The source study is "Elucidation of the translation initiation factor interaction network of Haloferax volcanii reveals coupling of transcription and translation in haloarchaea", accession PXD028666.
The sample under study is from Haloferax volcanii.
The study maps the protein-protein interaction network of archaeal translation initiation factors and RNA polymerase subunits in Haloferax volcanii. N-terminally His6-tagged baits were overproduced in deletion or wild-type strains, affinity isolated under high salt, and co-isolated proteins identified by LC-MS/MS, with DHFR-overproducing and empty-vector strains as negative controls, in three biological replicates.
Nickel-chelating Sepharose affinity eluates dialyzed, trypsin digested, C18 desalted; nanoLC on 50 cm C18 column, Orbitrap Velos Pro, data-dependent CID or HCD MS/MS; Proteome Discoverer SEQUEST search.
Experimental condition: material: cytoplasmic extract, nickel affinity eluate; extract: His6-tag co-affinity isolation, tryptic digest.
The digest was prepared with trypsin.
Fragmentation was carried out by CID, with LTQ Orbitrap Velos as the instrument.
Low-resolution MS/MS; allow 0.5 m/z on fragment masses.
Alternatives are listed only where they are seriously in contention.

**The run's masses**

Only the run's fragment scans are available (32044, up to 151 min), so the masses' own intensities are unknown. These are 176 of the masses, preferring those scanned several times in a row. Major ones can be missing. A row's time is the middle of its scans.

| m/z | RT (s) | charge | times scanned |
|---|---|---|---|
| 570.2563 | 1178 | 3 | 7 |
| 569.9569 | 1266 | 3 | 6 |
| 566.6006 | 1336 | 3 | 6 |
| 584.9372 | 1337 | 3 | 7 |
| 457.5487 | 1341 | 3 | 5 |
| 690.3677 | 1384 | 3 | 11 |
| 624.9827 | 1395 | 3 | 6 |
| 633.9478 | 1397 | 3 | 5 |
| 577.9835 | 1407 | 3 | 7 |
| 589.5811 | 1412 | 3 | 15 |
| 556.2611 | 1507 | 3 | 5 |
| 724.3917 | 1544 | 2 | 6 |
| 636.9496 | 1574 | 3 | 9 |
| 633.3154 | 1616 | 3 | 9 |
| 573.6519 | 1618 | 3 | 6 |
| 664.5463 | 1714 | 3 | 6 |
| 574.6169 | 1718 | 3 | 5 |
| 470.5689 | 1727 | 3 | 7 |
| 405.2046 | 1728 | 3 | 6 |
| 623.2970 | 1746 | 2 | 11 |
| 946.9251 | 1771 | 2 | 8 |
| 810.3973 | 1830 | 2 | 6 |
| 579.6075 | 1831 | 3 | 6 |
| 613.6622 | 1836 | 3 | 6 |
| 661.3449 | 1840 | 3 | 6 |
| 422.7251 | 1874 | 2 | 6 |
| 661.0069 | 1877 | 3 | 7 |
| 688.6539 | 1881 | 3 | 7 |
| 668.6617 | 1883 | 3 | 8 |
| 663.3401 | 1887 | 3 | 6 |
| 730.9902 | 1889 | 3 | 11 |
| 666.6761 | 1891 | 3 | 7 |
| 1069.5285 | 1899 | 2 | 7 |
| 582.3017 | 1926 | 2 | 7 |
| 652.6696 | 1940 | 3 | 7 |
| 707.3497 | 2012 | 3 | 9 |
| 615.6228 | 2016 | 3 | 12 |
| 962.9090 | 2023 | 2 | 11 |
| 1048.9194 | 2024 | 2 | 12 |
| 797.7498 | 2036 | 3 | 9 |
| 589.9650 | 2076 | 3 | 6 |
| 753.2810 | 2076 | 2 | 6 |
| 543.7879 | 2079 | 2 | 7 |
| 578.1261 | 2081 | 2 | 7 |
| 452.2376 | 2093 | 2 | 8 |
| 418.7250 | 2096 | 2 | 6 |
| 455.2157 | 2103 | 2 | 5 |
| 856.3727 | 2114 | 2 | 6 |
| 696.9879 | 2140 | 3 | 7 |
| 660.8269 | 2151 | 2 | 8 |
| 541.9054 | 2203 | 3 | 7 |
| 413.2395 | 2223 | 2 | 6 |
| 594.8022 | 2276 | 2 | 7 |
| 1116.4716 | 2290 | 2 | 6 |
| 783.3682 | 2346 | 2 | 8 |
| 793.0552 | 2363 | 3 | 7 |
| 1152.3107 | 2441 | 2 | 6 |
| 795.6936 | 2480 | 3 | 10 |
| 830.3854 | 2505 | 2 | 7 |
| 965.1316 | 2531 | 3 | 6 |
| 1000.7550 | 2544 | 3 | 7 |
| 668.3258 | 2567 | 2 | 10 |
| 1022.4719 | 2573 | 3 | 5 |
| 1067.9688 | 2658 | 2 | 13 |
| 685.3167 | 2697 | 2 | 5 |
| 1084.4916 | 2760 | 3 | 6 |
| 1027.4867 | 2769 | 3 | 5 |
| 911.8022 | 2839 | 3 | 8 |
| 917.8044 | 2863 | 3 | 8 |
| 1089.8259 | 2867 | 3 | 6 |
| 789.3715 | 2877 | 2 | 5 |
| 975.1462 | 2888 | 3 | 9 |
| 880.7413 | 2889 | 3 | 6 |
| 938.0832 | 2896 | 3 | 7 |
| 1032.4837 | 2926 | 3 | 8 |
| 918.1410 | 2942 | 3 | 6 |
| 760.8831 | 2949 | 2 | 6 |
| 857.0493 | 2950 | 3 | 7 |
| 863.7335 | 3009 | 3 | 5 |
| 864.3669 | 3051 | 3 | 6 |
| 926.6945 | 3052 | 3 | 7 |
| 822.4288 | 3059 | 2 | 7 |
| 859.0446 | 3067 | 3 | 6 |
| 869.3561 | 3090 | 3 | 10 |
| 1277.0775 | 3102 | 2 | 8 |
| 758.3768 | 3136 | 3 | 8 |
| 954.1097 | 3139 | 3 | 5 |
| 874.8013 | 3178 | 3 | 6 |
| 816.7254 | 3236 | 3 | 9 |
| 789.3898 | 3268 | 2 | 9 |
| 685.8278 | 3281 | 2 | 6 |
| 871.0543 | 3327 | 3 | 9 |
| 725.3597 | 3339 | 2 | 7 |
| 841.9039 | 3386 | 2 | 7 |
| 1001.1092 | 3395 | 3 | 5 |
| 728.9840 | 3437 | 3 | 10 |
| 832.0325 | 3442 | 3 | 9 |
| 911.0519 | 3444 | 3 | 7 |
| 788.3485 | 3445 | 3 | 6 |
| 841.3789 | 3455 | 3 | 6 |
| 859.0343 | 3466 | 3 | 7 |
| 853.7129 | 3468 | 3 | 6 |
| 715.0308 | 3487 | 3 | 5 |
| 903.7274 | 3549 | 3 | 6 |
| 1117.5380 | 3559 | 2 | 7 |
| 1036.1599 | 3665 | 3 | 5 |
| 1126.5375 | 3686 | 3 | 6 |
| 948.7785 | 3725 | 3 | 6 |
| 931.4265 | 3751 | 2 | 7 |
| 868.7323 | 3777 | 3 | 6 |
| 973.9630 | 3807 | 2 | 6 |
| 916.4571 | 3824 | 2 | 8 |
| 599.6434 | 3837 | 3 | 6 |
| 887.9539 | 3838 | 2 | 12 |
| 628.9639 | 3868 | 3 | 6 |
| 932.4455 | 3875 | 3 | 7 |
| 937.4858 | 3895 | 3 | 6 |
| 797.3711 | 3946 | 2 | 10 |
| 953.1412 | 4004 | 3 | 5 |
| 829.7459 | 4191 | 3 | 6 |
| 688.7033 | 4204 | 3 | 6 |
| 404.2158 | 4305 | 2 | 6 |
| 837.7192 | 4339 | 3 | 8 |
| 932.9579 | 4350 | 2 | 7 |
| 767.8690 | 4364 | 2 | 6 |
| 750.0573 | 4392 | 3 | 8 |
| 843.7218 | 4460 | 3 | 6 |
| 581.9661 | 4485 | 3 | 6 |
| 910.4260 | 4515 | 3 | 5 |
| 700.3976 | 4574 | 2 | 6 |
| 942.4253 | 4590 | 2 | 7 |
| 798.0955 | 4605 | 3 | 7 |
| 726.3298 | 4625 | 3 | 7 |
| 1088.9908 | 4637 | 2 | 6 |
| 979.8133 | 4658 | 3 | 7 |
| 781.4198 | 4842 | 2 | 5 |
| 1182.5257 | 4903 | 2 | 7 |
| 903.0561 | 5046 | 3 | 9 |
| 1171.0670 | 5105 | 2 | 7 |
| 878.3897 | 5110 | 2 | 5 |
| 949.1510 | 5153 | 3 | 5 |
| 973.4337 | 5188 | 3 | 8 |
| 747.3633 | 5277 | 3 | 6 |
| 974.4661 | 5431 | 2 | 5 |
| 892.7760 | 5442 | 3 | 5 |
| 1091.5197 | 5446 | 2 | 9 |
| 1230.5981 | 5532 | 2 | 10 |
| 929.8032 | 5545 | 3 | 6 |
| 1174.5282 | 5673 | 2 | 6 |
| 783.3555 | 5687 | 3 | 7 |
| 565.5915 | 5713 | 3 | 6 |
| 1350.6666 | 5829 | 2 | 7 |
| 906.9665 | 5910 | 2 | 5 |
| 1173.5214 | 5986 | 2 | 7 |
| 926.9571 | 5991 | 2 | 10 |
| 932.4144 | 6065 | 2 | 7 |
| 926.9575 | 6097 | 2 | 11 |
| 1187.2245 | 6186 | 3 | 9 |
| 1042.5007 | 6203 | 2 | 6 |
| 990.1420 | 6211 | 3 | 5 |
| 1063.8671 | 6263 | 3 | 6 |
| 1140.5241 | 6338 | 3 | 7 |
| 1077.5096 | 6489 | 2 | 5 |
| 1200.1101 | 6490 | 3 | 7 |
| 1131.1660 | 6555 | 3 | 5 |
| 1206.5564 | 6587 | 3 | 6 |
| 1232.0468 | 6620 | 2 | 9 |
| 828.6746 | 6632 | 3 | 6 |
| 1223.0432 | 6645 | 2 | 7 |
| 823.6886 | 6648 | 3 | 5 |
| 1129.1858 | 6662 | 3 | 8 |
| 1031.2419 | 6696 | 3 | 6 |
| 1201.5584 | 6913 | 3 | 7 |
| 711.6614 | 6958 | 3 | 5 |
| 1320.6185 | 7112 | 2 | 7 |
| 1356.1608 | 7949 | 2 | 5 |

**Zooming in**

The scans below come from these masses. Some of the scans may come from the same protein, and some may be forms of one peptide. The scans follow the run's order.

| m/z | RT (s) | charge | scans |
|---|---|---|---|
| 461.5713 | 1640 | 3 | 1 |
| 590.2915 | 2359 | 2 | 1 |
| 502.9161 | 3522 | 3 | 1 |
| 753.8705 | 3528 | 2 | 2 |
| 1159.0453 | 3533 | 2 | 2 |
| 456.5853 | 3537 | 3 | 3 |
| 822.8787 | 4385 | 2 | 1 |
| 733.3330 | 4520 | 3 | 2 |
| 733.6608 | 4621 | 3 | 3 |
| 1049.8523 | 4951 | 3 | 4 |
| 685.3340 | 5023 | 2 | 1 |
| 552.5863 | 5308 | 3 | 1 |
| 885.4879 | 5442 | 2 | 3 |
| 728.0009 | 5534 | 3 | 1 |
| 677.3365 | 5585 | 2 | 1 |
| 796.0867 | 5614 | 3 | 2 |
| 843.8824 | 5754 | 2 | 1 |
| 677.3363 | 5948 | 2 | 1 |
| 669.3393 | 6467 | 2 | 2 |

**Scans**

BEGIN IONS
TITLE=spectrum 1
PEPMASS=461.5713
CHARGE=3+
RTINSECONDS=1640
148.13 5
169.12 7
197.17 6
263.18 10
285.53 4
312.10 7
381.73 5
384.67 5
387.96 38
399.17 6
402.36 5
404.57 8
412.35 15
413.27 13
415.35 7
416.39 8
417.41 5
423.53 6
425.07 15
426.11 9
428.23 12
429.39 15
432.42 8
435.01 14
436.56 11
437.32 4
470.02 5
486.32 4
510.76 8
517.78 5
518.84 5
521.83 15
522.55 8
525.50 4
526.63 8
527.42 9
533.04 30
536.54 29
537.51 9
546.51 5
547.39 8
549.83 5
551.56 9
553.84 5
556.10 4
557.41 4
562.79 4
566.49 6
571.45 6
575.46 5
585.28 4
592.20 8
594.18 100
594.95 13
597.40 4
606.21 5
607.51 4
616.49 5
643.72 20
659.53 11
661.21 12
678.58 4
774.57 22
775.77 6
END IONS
Ions assigned: no ion series assigned
Match: unassigned

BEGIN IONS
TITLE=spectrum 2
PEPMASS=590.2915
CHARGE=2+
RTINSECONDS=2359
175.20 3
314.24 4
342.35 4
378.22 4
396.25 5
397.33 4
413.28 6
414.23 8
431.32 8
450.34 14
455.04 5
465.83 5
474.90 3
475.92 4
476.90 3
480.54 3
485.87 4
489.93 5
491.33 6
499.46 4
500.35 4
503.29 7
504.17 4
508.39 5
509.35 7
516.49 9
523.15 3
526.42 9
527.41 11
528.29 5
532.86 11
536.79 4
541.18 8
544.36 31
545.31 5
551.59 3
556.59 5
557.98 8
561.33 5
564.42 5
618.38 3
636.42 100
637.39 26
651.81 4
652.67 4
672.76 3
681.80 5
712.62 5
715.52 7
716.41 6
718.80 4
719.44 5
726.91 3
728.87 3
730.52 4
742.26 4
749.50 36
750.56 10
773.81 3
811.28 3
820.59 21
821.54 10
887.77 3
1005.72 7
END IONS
Ions assigned:
y3: 450.34
y5: 636.42
y6: 749.50
y7: 820.59
y8^2: 474.90
b5: 431.32
b6: 544.36
b8: 730.52
y5-H2O: 618.38
b5-H2O: 413.28
b5-NH3: 414.23
b6-H2O: 526.42
b6-NH3: 527.41
b6 isotope: 545.31
y5 isotope: 637.39
y6 isotope: 750.56
y7 isotope: 821.54
Match: SSGQAIGEFQR [very high, 99%]

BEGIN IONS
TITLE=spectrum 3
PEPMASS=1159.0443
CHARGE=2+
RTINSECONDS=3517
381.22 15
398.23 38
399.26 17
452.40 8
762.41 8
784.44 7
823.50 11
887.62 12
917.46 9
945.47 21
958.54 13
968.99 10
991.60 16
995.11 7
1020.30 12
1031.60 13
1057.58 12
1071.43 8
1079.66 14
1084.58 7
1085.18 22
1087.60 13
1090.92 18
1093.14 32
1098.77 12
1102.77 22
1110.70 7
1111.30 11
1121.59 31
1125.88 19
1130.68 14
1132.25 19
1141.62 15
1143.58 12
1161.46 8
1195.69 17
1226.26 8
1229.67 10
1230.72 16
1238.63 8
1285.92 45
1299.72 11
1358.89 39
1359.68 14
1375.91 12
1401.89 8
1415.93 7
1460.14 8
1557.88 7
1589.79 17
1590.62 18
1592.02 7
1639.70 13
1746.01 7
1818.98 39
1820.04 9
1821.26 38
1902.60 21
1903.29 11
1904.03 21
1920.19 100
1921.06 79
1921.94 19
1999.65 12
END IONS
Ions assigned:
y4: 398.23
y12: 1230.72
b9: 917.46
b11: 1087.60
b13: 1229.67
b14: 1358.89
b15: 1460.14
b18: 1818.98
b19: 1920.19
b22^2: 1093.14
a12: 1130.68
b12-NH3 or y11-H2O: 1141.62
b18 isotope: 1820.04
b19 isotope: 1921.06
Match: SSETGEAVRLGAAETETETPPAN [high, 90%]

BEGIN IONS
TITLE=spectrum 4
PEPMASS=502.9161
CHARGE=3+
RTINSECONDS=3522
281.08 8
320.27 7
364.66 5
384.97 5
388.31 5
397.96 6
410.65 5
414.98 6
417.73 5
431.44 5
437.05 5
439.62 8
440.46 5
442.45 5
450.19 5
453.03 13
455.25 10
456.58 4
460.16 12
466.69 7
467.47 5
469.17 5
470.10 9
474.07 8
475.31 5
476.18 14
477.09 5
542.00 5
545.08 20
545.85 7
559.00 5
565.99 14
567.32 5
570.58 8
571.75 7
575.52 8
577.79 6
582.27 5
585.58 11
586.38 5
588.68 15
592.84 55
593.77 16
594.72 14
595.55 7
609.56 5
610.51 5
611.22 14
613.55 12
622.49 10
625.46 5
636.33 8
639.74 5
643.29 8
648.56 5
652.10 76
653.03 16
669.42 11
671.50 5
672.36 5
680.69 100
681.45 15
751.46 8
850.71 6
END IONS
Ions assigned:
y5: 622.49
y6: 751.46
y9^2: 545.08
y11^2: 652.10
y12^2: 680.69
Match: FGDVTHVEANYVR [very high, 98%]

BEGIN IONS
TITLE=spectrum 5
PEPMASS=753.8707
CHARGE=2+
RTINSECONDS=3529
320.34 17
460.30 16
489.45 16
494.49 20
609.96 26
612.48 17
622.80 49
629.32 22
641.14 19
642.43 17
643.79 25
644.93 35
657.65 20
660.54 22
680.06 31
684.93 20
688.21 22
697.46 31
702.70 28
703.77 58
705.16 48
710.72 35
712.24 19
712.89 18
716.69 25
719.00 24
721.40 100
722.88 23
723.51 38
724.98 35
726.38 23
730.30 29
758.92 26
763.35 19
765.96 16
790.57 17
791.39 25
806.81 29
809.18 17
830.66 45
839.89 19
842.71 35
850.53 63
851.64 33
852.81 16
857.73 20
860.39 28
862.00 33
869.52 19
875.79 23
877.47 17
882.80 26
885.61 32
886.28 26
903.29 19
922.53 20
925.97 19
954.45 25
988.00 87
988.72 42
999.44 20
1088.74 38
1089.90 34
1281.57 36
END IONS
Ions assigned:
y7: 850.53
y8^2: 494.49
y9: 1088.74
b3: 320.34
b6: 657.65
b8: 885.61
y7 isotope: 851.64
Match: FGDVTHVEANYVR [high, 95%]

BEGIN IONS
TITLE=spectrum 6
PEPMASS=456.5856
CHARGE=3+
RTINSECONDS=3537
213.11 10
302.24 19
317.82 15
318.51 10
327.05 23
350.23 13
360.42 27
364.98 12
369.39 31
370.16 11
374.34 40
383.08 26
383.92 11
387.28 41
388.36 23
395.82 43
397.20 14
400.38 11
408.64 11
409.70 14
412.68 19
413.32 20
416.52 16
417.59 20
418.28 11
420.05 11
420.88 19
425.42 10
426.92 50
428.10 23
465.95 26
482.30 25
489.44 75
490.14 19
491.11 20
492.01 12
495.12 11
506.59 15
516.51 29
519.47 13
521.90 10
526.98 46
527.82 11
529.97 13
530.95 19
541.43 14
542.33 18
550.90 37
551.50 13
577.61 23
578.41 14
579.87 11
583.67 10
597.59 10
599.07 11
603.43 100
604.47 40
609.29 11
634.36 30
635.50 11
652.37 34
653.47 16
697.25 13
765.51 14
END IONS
Ions assigned:
y3: 387.28
y4: 516.51
y5: 603.43
y5^2: 302.24
b5: 652.37
b5^2: 327.05
b6: 765.51
b7^2: 426.92
b10^2: 597.59
y3-H2O: 369.39
b6-H2O^2: 374.34
y8^2 or b8^2: 491.11
y5 isotope: 604.47
b5 isotope: 653.47
Match: HHIYTISEVIR [very high, 99%]

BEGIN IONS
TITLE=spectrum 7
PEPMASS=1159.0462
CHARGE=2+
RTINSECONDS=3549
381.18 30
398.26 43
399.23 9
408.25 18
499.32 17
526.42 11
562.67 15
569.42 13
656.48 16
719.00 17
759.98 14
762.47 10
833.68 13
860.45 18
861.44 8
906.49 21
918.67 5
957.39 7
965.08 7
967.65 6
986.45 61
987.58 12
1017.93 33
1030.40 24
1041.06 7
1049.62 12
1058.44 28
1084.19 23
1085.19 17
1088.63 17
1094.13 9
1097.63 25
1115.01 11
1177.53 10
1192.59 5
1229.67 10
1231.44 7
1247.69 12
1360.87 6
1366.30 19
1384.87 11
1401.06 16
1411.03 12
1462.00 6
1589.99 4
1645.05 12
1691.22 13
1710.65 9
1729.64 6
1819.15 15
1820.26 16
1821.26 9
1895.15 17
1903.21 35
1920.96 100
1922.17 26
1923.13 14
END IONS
Same precursor as scan 3. Shared peaks include that scan's b13, b18 and y4.
Ions assigned:
y4: 398.26
y5: 499.32
y10: 1088.63
y19^2: 957.39
b10: 1030.40
b13: 1229.67
b18: 1819.15
y4-NH3: 381.18
y4 isotope: 399.23
b18 isotope: 1820.26
Match: SSETGEAVRLGAAETETETPPAN [high, 90%]

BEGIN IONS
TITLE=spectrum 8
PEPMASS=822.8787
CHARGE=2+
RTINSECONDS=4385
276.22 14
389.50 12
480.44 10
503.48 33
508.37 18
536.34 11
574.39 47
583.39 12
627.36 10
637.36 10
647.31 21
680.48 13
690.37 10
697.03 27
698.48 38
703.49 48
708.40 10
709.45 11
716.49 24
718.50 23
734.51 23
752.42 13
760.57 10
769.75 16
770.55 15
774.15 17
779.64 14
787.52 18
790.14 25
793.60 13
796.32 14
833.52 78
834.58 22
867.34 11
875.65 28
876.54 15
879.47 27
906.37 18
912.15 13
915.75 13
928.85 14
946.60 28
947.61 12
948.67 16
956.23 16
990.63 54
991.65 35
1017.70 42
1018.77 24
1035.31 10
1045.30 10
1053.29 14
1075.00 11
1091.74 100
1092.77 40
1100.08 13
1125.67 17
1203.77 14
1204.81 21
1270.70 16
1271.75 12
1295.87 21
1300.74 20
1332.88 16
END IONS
Ions assigned:
y2: 276.22
y4: 503.48
y5: 574.39
y6: 703.49
y8: 875.65
y9: 990.63
y10: 1091.74
y12: 1295.87
y14^2: 779.64
b12: 1270.70
y7-NH3: 787.52
b5-H2O: 536.34
b6-H2O: 637.36
b7-H2O: 752.42
a6: 627.36
y8 isotope: 876.54
y9 isotope: 991.65
y10 isotope: 1092.77
b12 isotope: 1271.75
Match: SFDGFTDATEAQVTR [very high, 99%]

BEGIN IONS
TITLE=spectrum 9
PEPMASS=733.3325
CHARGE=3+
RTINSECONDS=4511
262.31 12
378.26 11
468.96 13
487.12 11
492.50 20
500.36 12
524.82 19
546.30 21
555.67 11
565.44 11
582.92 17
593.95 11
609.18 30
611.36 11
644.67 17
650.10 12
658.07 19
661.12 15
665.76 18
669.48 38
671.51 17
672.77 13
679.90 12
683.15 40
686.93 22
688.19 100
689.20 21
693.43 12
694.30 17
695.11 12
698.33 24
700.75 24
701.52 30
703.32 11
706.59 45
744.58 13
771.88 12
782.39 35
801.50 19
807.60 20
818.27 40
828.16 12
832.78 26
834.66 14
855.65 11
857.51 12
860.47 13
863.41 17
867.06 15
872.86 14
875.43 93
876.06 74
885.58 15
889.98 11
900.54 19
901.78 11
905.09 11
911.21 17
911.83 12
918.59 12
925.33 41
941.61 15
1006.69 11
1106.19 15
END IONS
Ions assigned:
y5: 669.48
y11^2: 609.18
y12^2: 644.67
y13^2: 688.19
y14^2: 744.58
y15^2: 818.27
y16^2: 875.43
y17^2: 925.33
y18^2: 1006.69
b8: 911.21
Match: EGYVDM[Oxidation]ISAGNGFATHDIER [high, 90%]

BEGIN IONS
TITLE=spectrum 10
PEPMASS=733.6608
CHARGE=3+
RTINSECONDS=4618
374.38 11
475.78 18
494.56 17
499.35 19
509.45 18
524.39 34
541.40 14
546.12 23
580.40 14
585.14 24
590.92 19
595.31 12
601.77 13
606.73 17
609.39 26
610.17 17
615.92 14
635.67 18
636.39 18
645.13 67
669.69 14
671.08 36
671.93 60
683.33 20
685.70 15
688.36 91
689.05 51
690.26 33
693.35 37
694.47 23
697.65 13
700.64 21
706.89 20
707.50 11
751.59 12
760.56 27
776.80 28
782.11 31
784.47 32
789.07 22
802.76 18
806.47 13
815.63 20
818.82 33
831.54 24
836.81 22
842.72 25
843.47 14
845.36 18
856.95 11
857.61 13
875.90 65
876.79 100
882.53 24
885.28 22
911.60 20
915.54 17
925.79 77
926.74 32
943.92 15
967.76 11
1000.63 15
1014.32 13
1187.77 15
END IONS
Against scan 9, the neutral mass is about 0.98 Da heavier. Recurring here: scan 9's y11^2, y12^2, y13^2, y16^2 and y17^2.
Ions assigned:
y11^2: 609.39
y12^2: 645.13
y13^2: 688.36
y15^2: 818.82
y16^2: 875.90
y17^2: 925.79
y18^3: 671.93
b6-H2O: 693.35
y15^3 or b5-H2O: 546.12
Match: EGYVDM[Oxidation]ISAGN[Deamidated]GFATHDIER [moderate, 70%]

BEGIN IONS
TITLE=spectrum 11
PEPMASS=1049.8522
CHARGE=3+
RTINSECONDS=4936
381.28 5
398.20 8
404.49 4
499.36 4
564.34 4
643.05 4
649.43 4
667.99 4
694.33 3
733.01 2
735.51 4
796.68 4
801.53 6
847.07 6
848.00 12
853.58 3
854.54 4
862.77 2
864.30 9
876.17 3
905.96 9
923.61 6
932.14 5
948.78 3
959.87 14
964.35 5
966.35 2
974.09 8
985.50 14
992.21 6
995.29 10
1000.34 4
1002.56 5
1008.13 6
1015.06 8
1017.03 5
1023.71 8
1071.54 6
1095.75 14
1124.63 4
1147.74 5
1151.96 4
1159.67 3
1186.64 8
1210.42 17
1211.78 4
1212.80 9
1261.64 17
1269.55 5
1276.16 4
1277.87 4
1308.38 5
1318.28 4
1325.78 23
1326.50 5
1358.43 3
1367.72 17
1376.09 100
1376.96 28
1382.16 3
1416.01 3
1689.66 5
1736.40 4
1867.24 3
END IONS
Ions assigned:
y4: 398.20
y5: 499.36
y17^2: 864.30
y29^3: 1017.03
b15^2: 796.68
b18^2: 959.87
b19^2: 995.29
b23^2: 1210.42
b26^2: 1376.09
y10-NH3: 1071.54
y13-H2O: 1269.55
Match: VIDAIYRSSETGEAVRLGAAETETETPPAN [high, 90%]

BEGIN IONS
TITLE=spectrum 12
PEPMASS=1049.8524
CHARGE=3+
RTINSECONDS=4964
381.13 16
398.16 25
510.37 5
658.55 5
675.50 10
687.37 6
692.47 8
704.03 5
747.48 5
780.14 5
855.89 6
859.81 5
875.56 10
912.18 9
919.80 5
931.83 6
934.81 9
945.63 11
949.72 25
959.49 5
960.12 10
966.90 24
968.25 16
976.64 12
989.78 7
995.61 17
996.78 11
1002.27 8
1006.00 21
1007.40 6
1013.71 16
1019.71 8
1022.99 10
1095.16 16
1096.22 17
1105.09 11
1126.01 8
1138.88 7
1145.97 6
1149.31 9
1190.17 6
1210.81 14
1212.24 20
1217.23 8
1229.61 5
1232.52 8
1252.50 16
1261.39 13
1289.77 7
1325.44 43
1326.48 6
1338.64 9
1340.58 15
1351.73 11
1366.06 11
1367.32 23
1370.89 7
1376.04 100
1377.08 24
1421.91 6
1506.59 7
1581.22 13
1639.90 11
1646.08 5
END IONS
Ions assigned:
y4: 398.16
y20^2: 1007.40
b6: 675.50
b13: 1421.91
b21^2: 1095.16
b22^2: 1145.97
b25^2: 1325.44
b26^2: 1376.04
b29^3: 1006.00
y4-NH3 or b4-H2O: 381.13
Match: VIDAIYRSSETGEAVRLGAAETETETPPAN [high, 90%]

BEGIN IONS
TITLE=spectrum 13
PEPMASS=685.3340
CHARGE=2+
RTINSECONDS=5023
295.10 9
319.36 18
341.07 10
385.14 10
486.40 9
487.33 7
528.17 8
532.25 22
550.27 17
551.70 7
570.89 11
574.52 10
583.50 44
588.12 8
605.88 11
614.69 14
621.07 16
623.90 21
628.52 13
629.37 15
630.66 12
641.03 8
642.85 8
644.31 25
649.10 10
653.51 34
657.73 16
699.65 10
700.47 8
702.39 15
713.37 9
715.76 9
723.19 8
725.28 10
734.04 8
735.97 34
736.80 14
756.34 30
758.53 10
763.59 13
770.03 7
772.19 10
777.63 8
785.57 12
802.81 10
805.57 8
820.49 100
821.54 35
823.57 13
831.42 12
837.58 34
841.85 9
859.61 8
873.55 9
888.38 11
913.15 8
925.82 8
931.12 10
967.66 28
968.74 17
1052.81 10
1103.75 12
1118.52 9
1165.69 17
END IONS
Ions assigned:
y3: 319.36
y7: 763.59
y8: 820.49
y9: 967.66
y11: 1165.69
y11^2: 583.50
b5: 550.27
b4-H2O: 385.14
b5-H2O: 532.25
y8 isotope: 821.54
y9 isotope: 968.74
Match: M[Oxidation]GPTFGAM[Oxidation]LLSGR [high, 90%]

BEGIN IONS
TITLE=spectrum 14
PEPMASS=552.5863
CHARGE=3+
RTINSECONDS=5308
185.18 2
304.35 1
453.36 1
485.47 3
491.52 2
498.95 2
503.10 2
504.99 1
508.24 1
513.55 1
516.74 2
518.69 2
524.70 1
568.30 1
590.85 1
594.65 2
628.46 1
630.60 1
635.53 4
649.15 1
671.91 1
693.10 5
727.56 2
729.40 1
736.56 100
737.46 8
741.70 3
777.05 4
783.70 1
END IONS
Ions assigned:
y5: 736.56
y9^2: 635.53
y10^2: 693.10
b2: 185.18
b12^2: 741.70
y11-H2O^3: 485.47
y5 isotope: 737.46
Match: AISDSWMEEFRER [high, 90%]

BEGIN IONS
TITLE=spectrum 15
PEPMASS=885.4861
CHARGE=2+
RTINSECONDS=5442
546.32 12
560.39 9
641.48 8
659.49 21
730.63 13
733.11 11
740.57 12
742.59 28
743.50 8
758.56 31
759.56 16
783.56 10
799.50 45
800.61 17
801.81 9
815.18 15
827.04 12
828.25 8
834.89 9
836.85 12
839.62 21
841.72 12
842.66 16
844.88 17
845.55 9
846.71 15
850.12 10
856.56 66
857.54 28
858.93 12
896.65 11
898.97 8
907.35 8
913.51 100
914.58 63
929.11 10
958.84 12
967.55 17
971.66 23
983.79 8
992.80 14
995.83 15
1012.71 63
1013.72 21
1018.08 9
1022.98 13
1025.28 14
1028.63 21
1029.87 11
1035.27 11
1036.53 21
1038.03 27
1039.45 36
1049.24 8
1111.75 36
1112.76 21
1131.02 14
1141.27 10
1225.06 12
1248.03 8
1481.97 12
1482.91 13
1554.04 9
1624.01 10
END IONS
Ions assigned:
y8: 742.59
y9: 799.50
y10: 856.56
y11: 913.51
y12: 1012.71
y13: 1111.75
y17: 1554.04
b5: 546.32
b6: 659.49
b7: 758.56
b8: 857.54
b10: 971.66
b11: 1028.63
b16: 1481.97
b18: 1624.01
b6-H2O: 641.48
b7-H2O: 740.57
b8-H2O or y10-NH3: 839.62
b9-H2O or y11-NH3: 896.65
y8 isotope: 743.50
b7 isotope: 759.56
y9 isotope: 800.61
y12 isotope: 1013.72
y13 isotope: 1112.76
b16 isotope: 1482.91
Match: TDTEVIVVGGGPSGLVAAK [very high, 99%]

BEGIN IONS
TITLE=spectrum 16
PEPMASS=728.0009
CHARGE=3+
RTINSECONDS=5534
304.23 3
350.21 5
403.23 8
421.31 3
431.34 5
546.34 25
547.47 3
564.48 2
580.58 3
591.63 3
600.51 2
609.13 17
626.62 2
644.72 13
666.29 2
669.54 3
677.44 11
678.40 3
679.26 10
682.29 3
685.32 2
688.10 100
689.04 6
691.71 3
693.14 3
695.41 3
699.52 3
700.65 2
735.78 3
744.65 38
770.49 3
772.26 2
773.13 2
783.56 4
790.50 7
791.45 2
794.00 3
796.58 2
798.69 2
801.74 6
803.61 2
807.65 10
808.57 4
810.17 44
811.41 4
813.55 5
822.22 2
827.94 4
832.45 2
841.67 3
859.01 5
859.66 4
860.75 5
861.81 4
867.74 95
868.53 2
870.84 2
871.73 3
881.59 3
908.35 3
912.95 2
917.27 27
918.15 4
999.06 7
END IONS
Against scan 9, this peptide measures about 15.99 Da lighter. Shared peaks include that scan's y11^2, y12^2, y13^2 and y14^2. Moved by the same mass, divided by the ion's charge: scan 9's y15^2 to 810.17, y16^2 to 867.74, y17^2 to 917.27.
Ions assigned:
y2: 304.23
y6: 770.49
y11^2: 609.13
y12^2: 644.72
y13^2: 688.10
y14^2: 744.65
y15^2: 810.17
y16^2: 867.74
y17^2: 917.27
b3: 350.21
b6: 695.41
b5-H2O: 546.34
b6-H2O: 677.44
b5-H2O isotope: 547.47
b6-H2O isotope: 678.40
Match: EGYVDMISAGNGFATHDIER [very high, 99%]

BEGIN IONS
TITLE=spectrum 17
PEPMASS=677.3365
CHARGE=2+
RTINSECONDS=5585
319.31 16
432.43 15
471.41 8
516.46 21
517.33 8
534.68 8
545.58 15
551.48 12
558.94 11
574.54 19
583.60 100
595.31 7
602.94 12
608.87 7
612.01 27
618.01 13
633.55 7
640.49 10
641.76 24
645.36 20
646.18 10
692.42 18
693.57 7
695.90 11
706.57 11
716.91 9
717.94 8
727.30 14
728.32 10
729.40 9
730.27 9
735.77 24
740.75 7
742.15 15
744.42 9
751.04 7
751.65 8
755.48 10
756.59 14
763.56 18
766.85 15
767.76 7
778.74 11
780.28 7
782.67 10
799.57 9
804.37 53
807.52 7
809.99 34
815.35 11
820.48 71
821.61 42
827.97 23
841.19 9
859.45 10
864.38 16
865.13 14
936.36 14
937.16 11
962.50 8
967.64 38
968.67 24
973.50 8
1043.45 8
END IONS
Relative to scan 13, this peptide measures about 15.99 Da lighter. Shared peaks include that scan's y3, y7, y8, y9 and y11^2.
Ions assigned:
y3: 319.31
y4: 432.43
y5: 545.58
y6: 692.42
y7: 763.56
y8: 820.48
y9: 967.64
y11^2: 583.60
y12^2: 612.01
b5-H2O: 516.46
b5-H2O isotope: 517.33
y6 isotope: 693.57
y8 isotope: 821.61
y9 isotope: 968.67
Match: MGPTFGAM[Oxidation]LLSGR [very high, 99%]

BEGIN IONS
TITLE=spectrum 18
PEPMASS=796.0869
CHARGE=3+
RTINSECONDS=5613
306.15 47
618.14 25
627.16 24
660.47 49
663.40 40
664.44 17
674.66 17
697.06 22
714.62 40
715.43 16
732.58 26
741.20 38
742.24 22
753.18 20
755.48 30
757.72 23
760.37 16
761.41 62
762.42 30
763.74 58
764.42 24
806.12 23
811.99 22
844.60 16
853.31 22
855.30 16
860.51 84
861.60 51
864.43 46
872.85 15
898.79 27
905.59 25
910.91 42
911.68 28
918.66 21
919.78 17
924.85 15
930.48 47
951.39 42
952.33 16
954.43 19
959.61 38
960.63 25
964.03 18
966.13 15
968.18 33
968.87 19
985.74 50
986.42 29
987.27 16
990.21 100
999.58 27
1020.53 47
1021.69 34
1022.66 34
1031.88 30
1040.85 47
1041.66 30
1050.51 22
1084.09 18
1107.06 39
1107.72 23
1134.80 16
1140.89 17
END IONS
Ions assigned:
y6: 660.47
y7: 761.41
y8: 860.51
y9: 959.61
b14^2: 714.62
b17^2: 864.43
b19^2: 986.42
b22^2: 1107.06
y7 isotope: 762.42
y8 isotope: 861.60
y9 isotope: 960.63
Match: ASTKVLNGIEEGDLVVTDEAGIR [high, 90%]

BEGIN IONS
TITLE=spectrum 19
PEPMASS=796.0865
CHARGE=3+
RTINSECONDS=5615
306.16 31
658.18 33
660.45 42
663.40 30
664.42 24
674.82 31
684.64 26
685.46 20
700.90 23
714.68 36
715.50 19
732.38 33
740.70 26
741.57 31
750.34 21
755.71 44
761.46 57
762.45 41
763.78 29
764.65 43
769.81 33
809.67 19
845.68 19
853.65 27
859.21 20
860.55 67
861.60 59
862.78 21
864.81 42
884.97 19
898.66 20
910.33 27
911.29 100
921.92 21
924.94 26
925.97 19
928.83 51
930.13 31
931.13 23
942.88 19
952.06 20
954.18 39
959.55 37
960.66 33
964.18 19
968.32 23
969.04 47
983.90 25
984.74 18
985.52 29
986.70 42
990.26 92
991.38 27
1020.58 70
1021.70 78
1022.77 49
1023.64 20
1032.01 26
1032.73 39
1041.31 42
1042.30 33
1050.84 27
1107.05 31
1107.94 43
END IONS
The same precursor as scan 18 and at about the same time. Recurring here: that scan's b14^2, b22^2, y6, y7, y8 and y9.
Ions assigned:
y6: 660.45
y7: 761.46
y8: 860.55
y9: 959.55
b13^2: 658.18
b14^2: 714.68
b18^2: 921.92
b20^2: 1021.70
b22^2: 1107.05
y17-H2O^2: 884.97
Match: ASTKVLNGIEEGDLVVTDEAGIR [very high, 99%]

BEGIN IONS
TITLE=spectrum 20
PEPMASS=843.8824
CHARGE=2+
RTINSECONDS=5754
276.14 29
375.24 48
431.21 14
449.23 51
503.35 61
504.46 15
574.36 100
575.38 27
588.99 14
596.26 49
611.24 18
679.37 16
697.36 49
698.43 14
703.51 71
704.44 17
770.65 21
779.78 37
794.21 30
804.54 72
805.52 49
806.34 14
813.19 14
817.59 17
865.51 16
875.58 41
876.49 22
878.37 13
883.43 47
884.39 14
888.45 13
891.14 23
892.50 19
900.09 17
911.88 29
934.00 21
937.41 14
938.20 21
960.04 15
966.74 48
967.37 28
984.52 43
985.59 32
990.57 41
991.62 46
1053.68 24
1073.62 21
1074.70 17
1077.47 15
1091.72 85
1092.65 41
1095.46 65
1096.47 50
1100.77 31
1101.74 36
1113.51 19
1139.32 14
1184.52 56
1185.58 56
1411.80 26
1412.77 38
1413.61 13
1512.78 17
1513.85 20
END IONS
Compared with scan 8, the neutral mass is about 42.01 Da heavier. Shared peaks include scan 8's y2, y4, y5, y6, y8, y9, y10 and y14^2.
Ions assigned:
y2: 276.14
y3: 375.24
y4: 503.35
y5: 574.36
y6: 703.51
y7: 804.54
y8: 875.58
y9: 990.57
y10: 1091.72
y14^2: 779.78
b4: 449.23
b5: 596.26
b6: 697.36
b8: 883.43
b9: 984.52
b10: 1113.51
b11: 1184.52
b13: 1411.80
b14: 1512.78
y10-H2O: 1073.62
b4-H2O: 431.21
b6-H2O: 679.37
b10-H2O: 1095.46
y4 isotope: 504.46
y5 isotope: 575.38
b6 isotope: 698.43
y6 isotope: 704.44
y8 isotope: 876.49
b8 isotope: 884.39
b9 isotope: 985.59
y10-H2O isotope: 1074.70
y10 isotope: 1092.65
b10-H2O isotope: 1096.47
b14 isotope: 1513.85
Match: [Acetyl]-SFDGFTDATEAQVTR [very high, 99%]

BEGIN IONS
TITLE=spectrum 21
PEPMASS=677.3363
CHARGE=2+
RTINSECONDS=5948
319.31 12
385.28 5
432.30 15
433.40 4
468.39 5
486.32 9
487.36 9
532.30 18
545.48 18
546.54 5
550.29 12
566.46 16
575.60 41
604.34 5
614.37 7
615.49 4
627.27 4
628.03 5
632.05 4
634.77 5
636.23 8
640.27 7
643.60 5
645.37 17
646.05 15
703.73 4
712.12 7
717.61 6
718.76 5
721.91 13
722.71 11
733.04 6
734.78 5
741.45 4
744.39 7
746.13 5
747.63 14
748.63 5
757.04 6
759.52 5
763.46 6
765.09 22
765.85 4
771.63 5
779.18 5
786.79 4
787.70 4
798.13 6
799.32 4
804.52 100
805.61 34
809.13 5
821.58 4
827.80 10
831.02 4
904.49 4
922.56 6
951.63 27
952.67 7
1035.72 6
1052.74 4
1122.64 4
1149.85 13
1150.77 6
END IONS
Same precursor as scan 17, but 6 min later. A modification may sit on another residue here, which would move the fragments between the two sites. The peaks in common include that scan's y3, y4 and y5.
Ions assigned:
y3: 319.31
y4: 432.30
y5: 545.48
y7: 747.63
y8: 804.52
y9: 951.63
y10: 1052.74
y11: 1149.85
y11^2: 575.60
b5: 550.29
b9: 922.56
b11: 1122.64
y11-H2O^2: 566.46
b4-H2O: 385.28
b5-H2O: 532.30
b9-H2O: 904.49
y4 isotope: 433.40
y5 isotope: 546.54
y7 isotope: 748.63
y8 isotope: 805.61
y9 isotope: 952.67
y11 isotope: 1150.77
Match: M[Oxidation]GPTFGAMLLSGR [very high, 99%]

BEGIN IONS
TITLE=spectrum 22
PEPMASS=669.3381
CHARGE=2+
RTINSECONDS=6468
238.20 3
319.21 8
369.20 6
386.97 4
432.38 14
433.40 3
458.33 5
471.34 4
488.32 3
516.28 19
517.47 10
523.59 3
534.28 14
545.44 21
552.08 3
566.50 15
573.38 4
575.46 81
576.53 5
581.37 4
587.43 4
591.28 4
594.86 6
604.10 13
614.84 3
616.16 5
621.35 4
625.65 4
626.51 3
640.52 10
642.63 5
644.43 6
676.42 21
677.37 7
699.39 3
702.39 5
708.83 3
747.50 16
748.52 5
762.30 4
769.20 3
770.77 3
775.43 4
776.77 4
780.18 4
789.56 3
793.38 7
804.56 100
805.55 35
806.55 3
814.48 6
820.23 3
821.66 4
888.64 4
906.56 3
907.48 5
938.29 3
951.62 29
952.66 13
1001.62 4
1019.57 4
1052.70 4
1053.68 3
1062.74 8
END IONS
Compared with scan 21, the neutral mass is about 16.00 Da lighter. The peaks in common include scan 21's y3, y4, y5, y7, y8, y9, y10 and y11^2. Moved by the same mass: scan 21's b5 to 534.28, b9 to 906.56.
Ions assigned:
y3: 319.21
y4: 432.38
y5: 545.44
y6: 676.42
y7: 747.50
y8: 804.56
y9: 951.62
y10: 1052.70
y11^2: 575.46
y12^2: 604.10
b5: 534.28
b6: 591.28
b8: 793.38
b9: 906.56
b10: 1019.57
y11-H2O^2: 566.50
b4-H2O: 369.20
b5-H2O: 516.28
b6-H2O: 573.38
b7-H2O: 644.43
b8-H2O: 775.43
b10-H2O: 1001.62
y4 isotope: 433.40
y6 isotope: 677.37
y7 isotope: 748.52
y8 isotope: 805.55
y9 isotope: 952.66
Match: MGPTFGAMLLSGR [very high, 99%]

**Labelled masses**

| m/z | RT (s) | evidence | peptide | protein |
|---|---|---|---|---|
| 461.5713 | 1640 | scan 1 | unknown | - |
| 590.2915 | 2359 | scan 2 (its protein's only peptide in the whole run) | SSGQAIGEFQR | tatAt (rests on one peptide) |
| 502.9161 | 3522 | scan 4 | FGDVTHVEANYVR | Gfo/Idh/MocA family oxidoreductase (A0A8T5C8S1) |
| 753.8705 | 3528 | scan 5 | FGDVTHVEANYVR | Gfo/Idh/MocA family oxidoreductase (A0A8T5C8S1) |
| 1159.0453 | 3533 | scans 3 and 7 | SSETGEAVRLGAAETETETPPAN | Gfo/Idh/MocA family oxidoreductase (A0A8T5C8S1) |
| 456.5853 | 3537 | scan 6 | HHIYTISEVIR | Ornithine cyclodeaminase (A0A8T5BWY1) |
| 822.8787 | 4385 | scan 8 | SFDGFTDATEAQVTR | thi4 |
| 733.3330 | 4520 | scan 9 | EGYVDM[Oxidation]ISAGNGFATHDIER | Ornithine cyclodeaminase (A0A8T5BWY1) |
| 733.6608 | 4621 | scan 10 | EGYVDM[Oxidation]ISAGN[Deamidated]GFATHDIER (uncertain) | Ornithine cyclodeaminase (A0A8T5BWY1), if the peptide is right |
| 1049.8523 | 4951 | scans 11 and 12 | VIDAIYRSSETGEAVRLGAAETETETPPAN | Gfo/Idh/MocA family oxidoreductase (A0A8T5C8S1) |
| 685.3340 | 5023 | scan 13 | M[Oxidation]GPTFGAM[Oxidation]LLSGR | thi4 |
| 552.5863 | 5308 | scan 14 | AISDSWMEEFRER | thi4 |
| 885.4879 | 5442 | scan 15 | TDTEVIVVGGGPSGLVAAK | thi4 |
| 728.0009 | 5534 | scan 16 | EGYVDMISAGNGFATHDIER | Ornithine cyclodeaminase (A0A8T5BWY1) |
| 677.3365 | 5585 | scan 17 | MGPTFGAM[Oxidation]LLSGR | thi4 |
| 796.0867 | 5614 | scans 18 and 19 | ASTKVLNGIEEGDLVVTDEAGIR | Ornithine cyclodeaminase (A0A8T5BWY1) |
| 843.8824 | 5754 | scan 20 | [Acetyl]-SFDGFTDATEAQVTR | thi4 |
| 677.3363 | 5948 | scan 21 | M[Oxidation]GPTFGAMLLSGR | thi4 |
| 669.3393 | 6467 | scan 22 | MGPTFGAMLLSGR | thi4 |

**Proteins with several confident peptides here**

- Scans 3, 4, 5, 7, 11 and 12: 3 peptides of Gfo/Idh/MocA family oxidoreductase (JK351_04605, A0A8T5C8S1). These scans cover residues 142-154 and 337-366 of its 366 residues.
- Scans 6, 9, 16, 18 and 19: 3 peptides of Ornithine cyclodeaminase (JK351_03835, A0A8T5BWY1). These scans cover residues 136-158, 229-248 and 271-281 of its 416 residues. Scan 10 may belong here too.
- Scans 8, 13, 14, 15, 17, 20, 21 and 22: 4 peptides of Thiamine thiazole synthase (thi4, D4GSS5). These scans cover residues 2-48 and 268-280 of its 307 residues.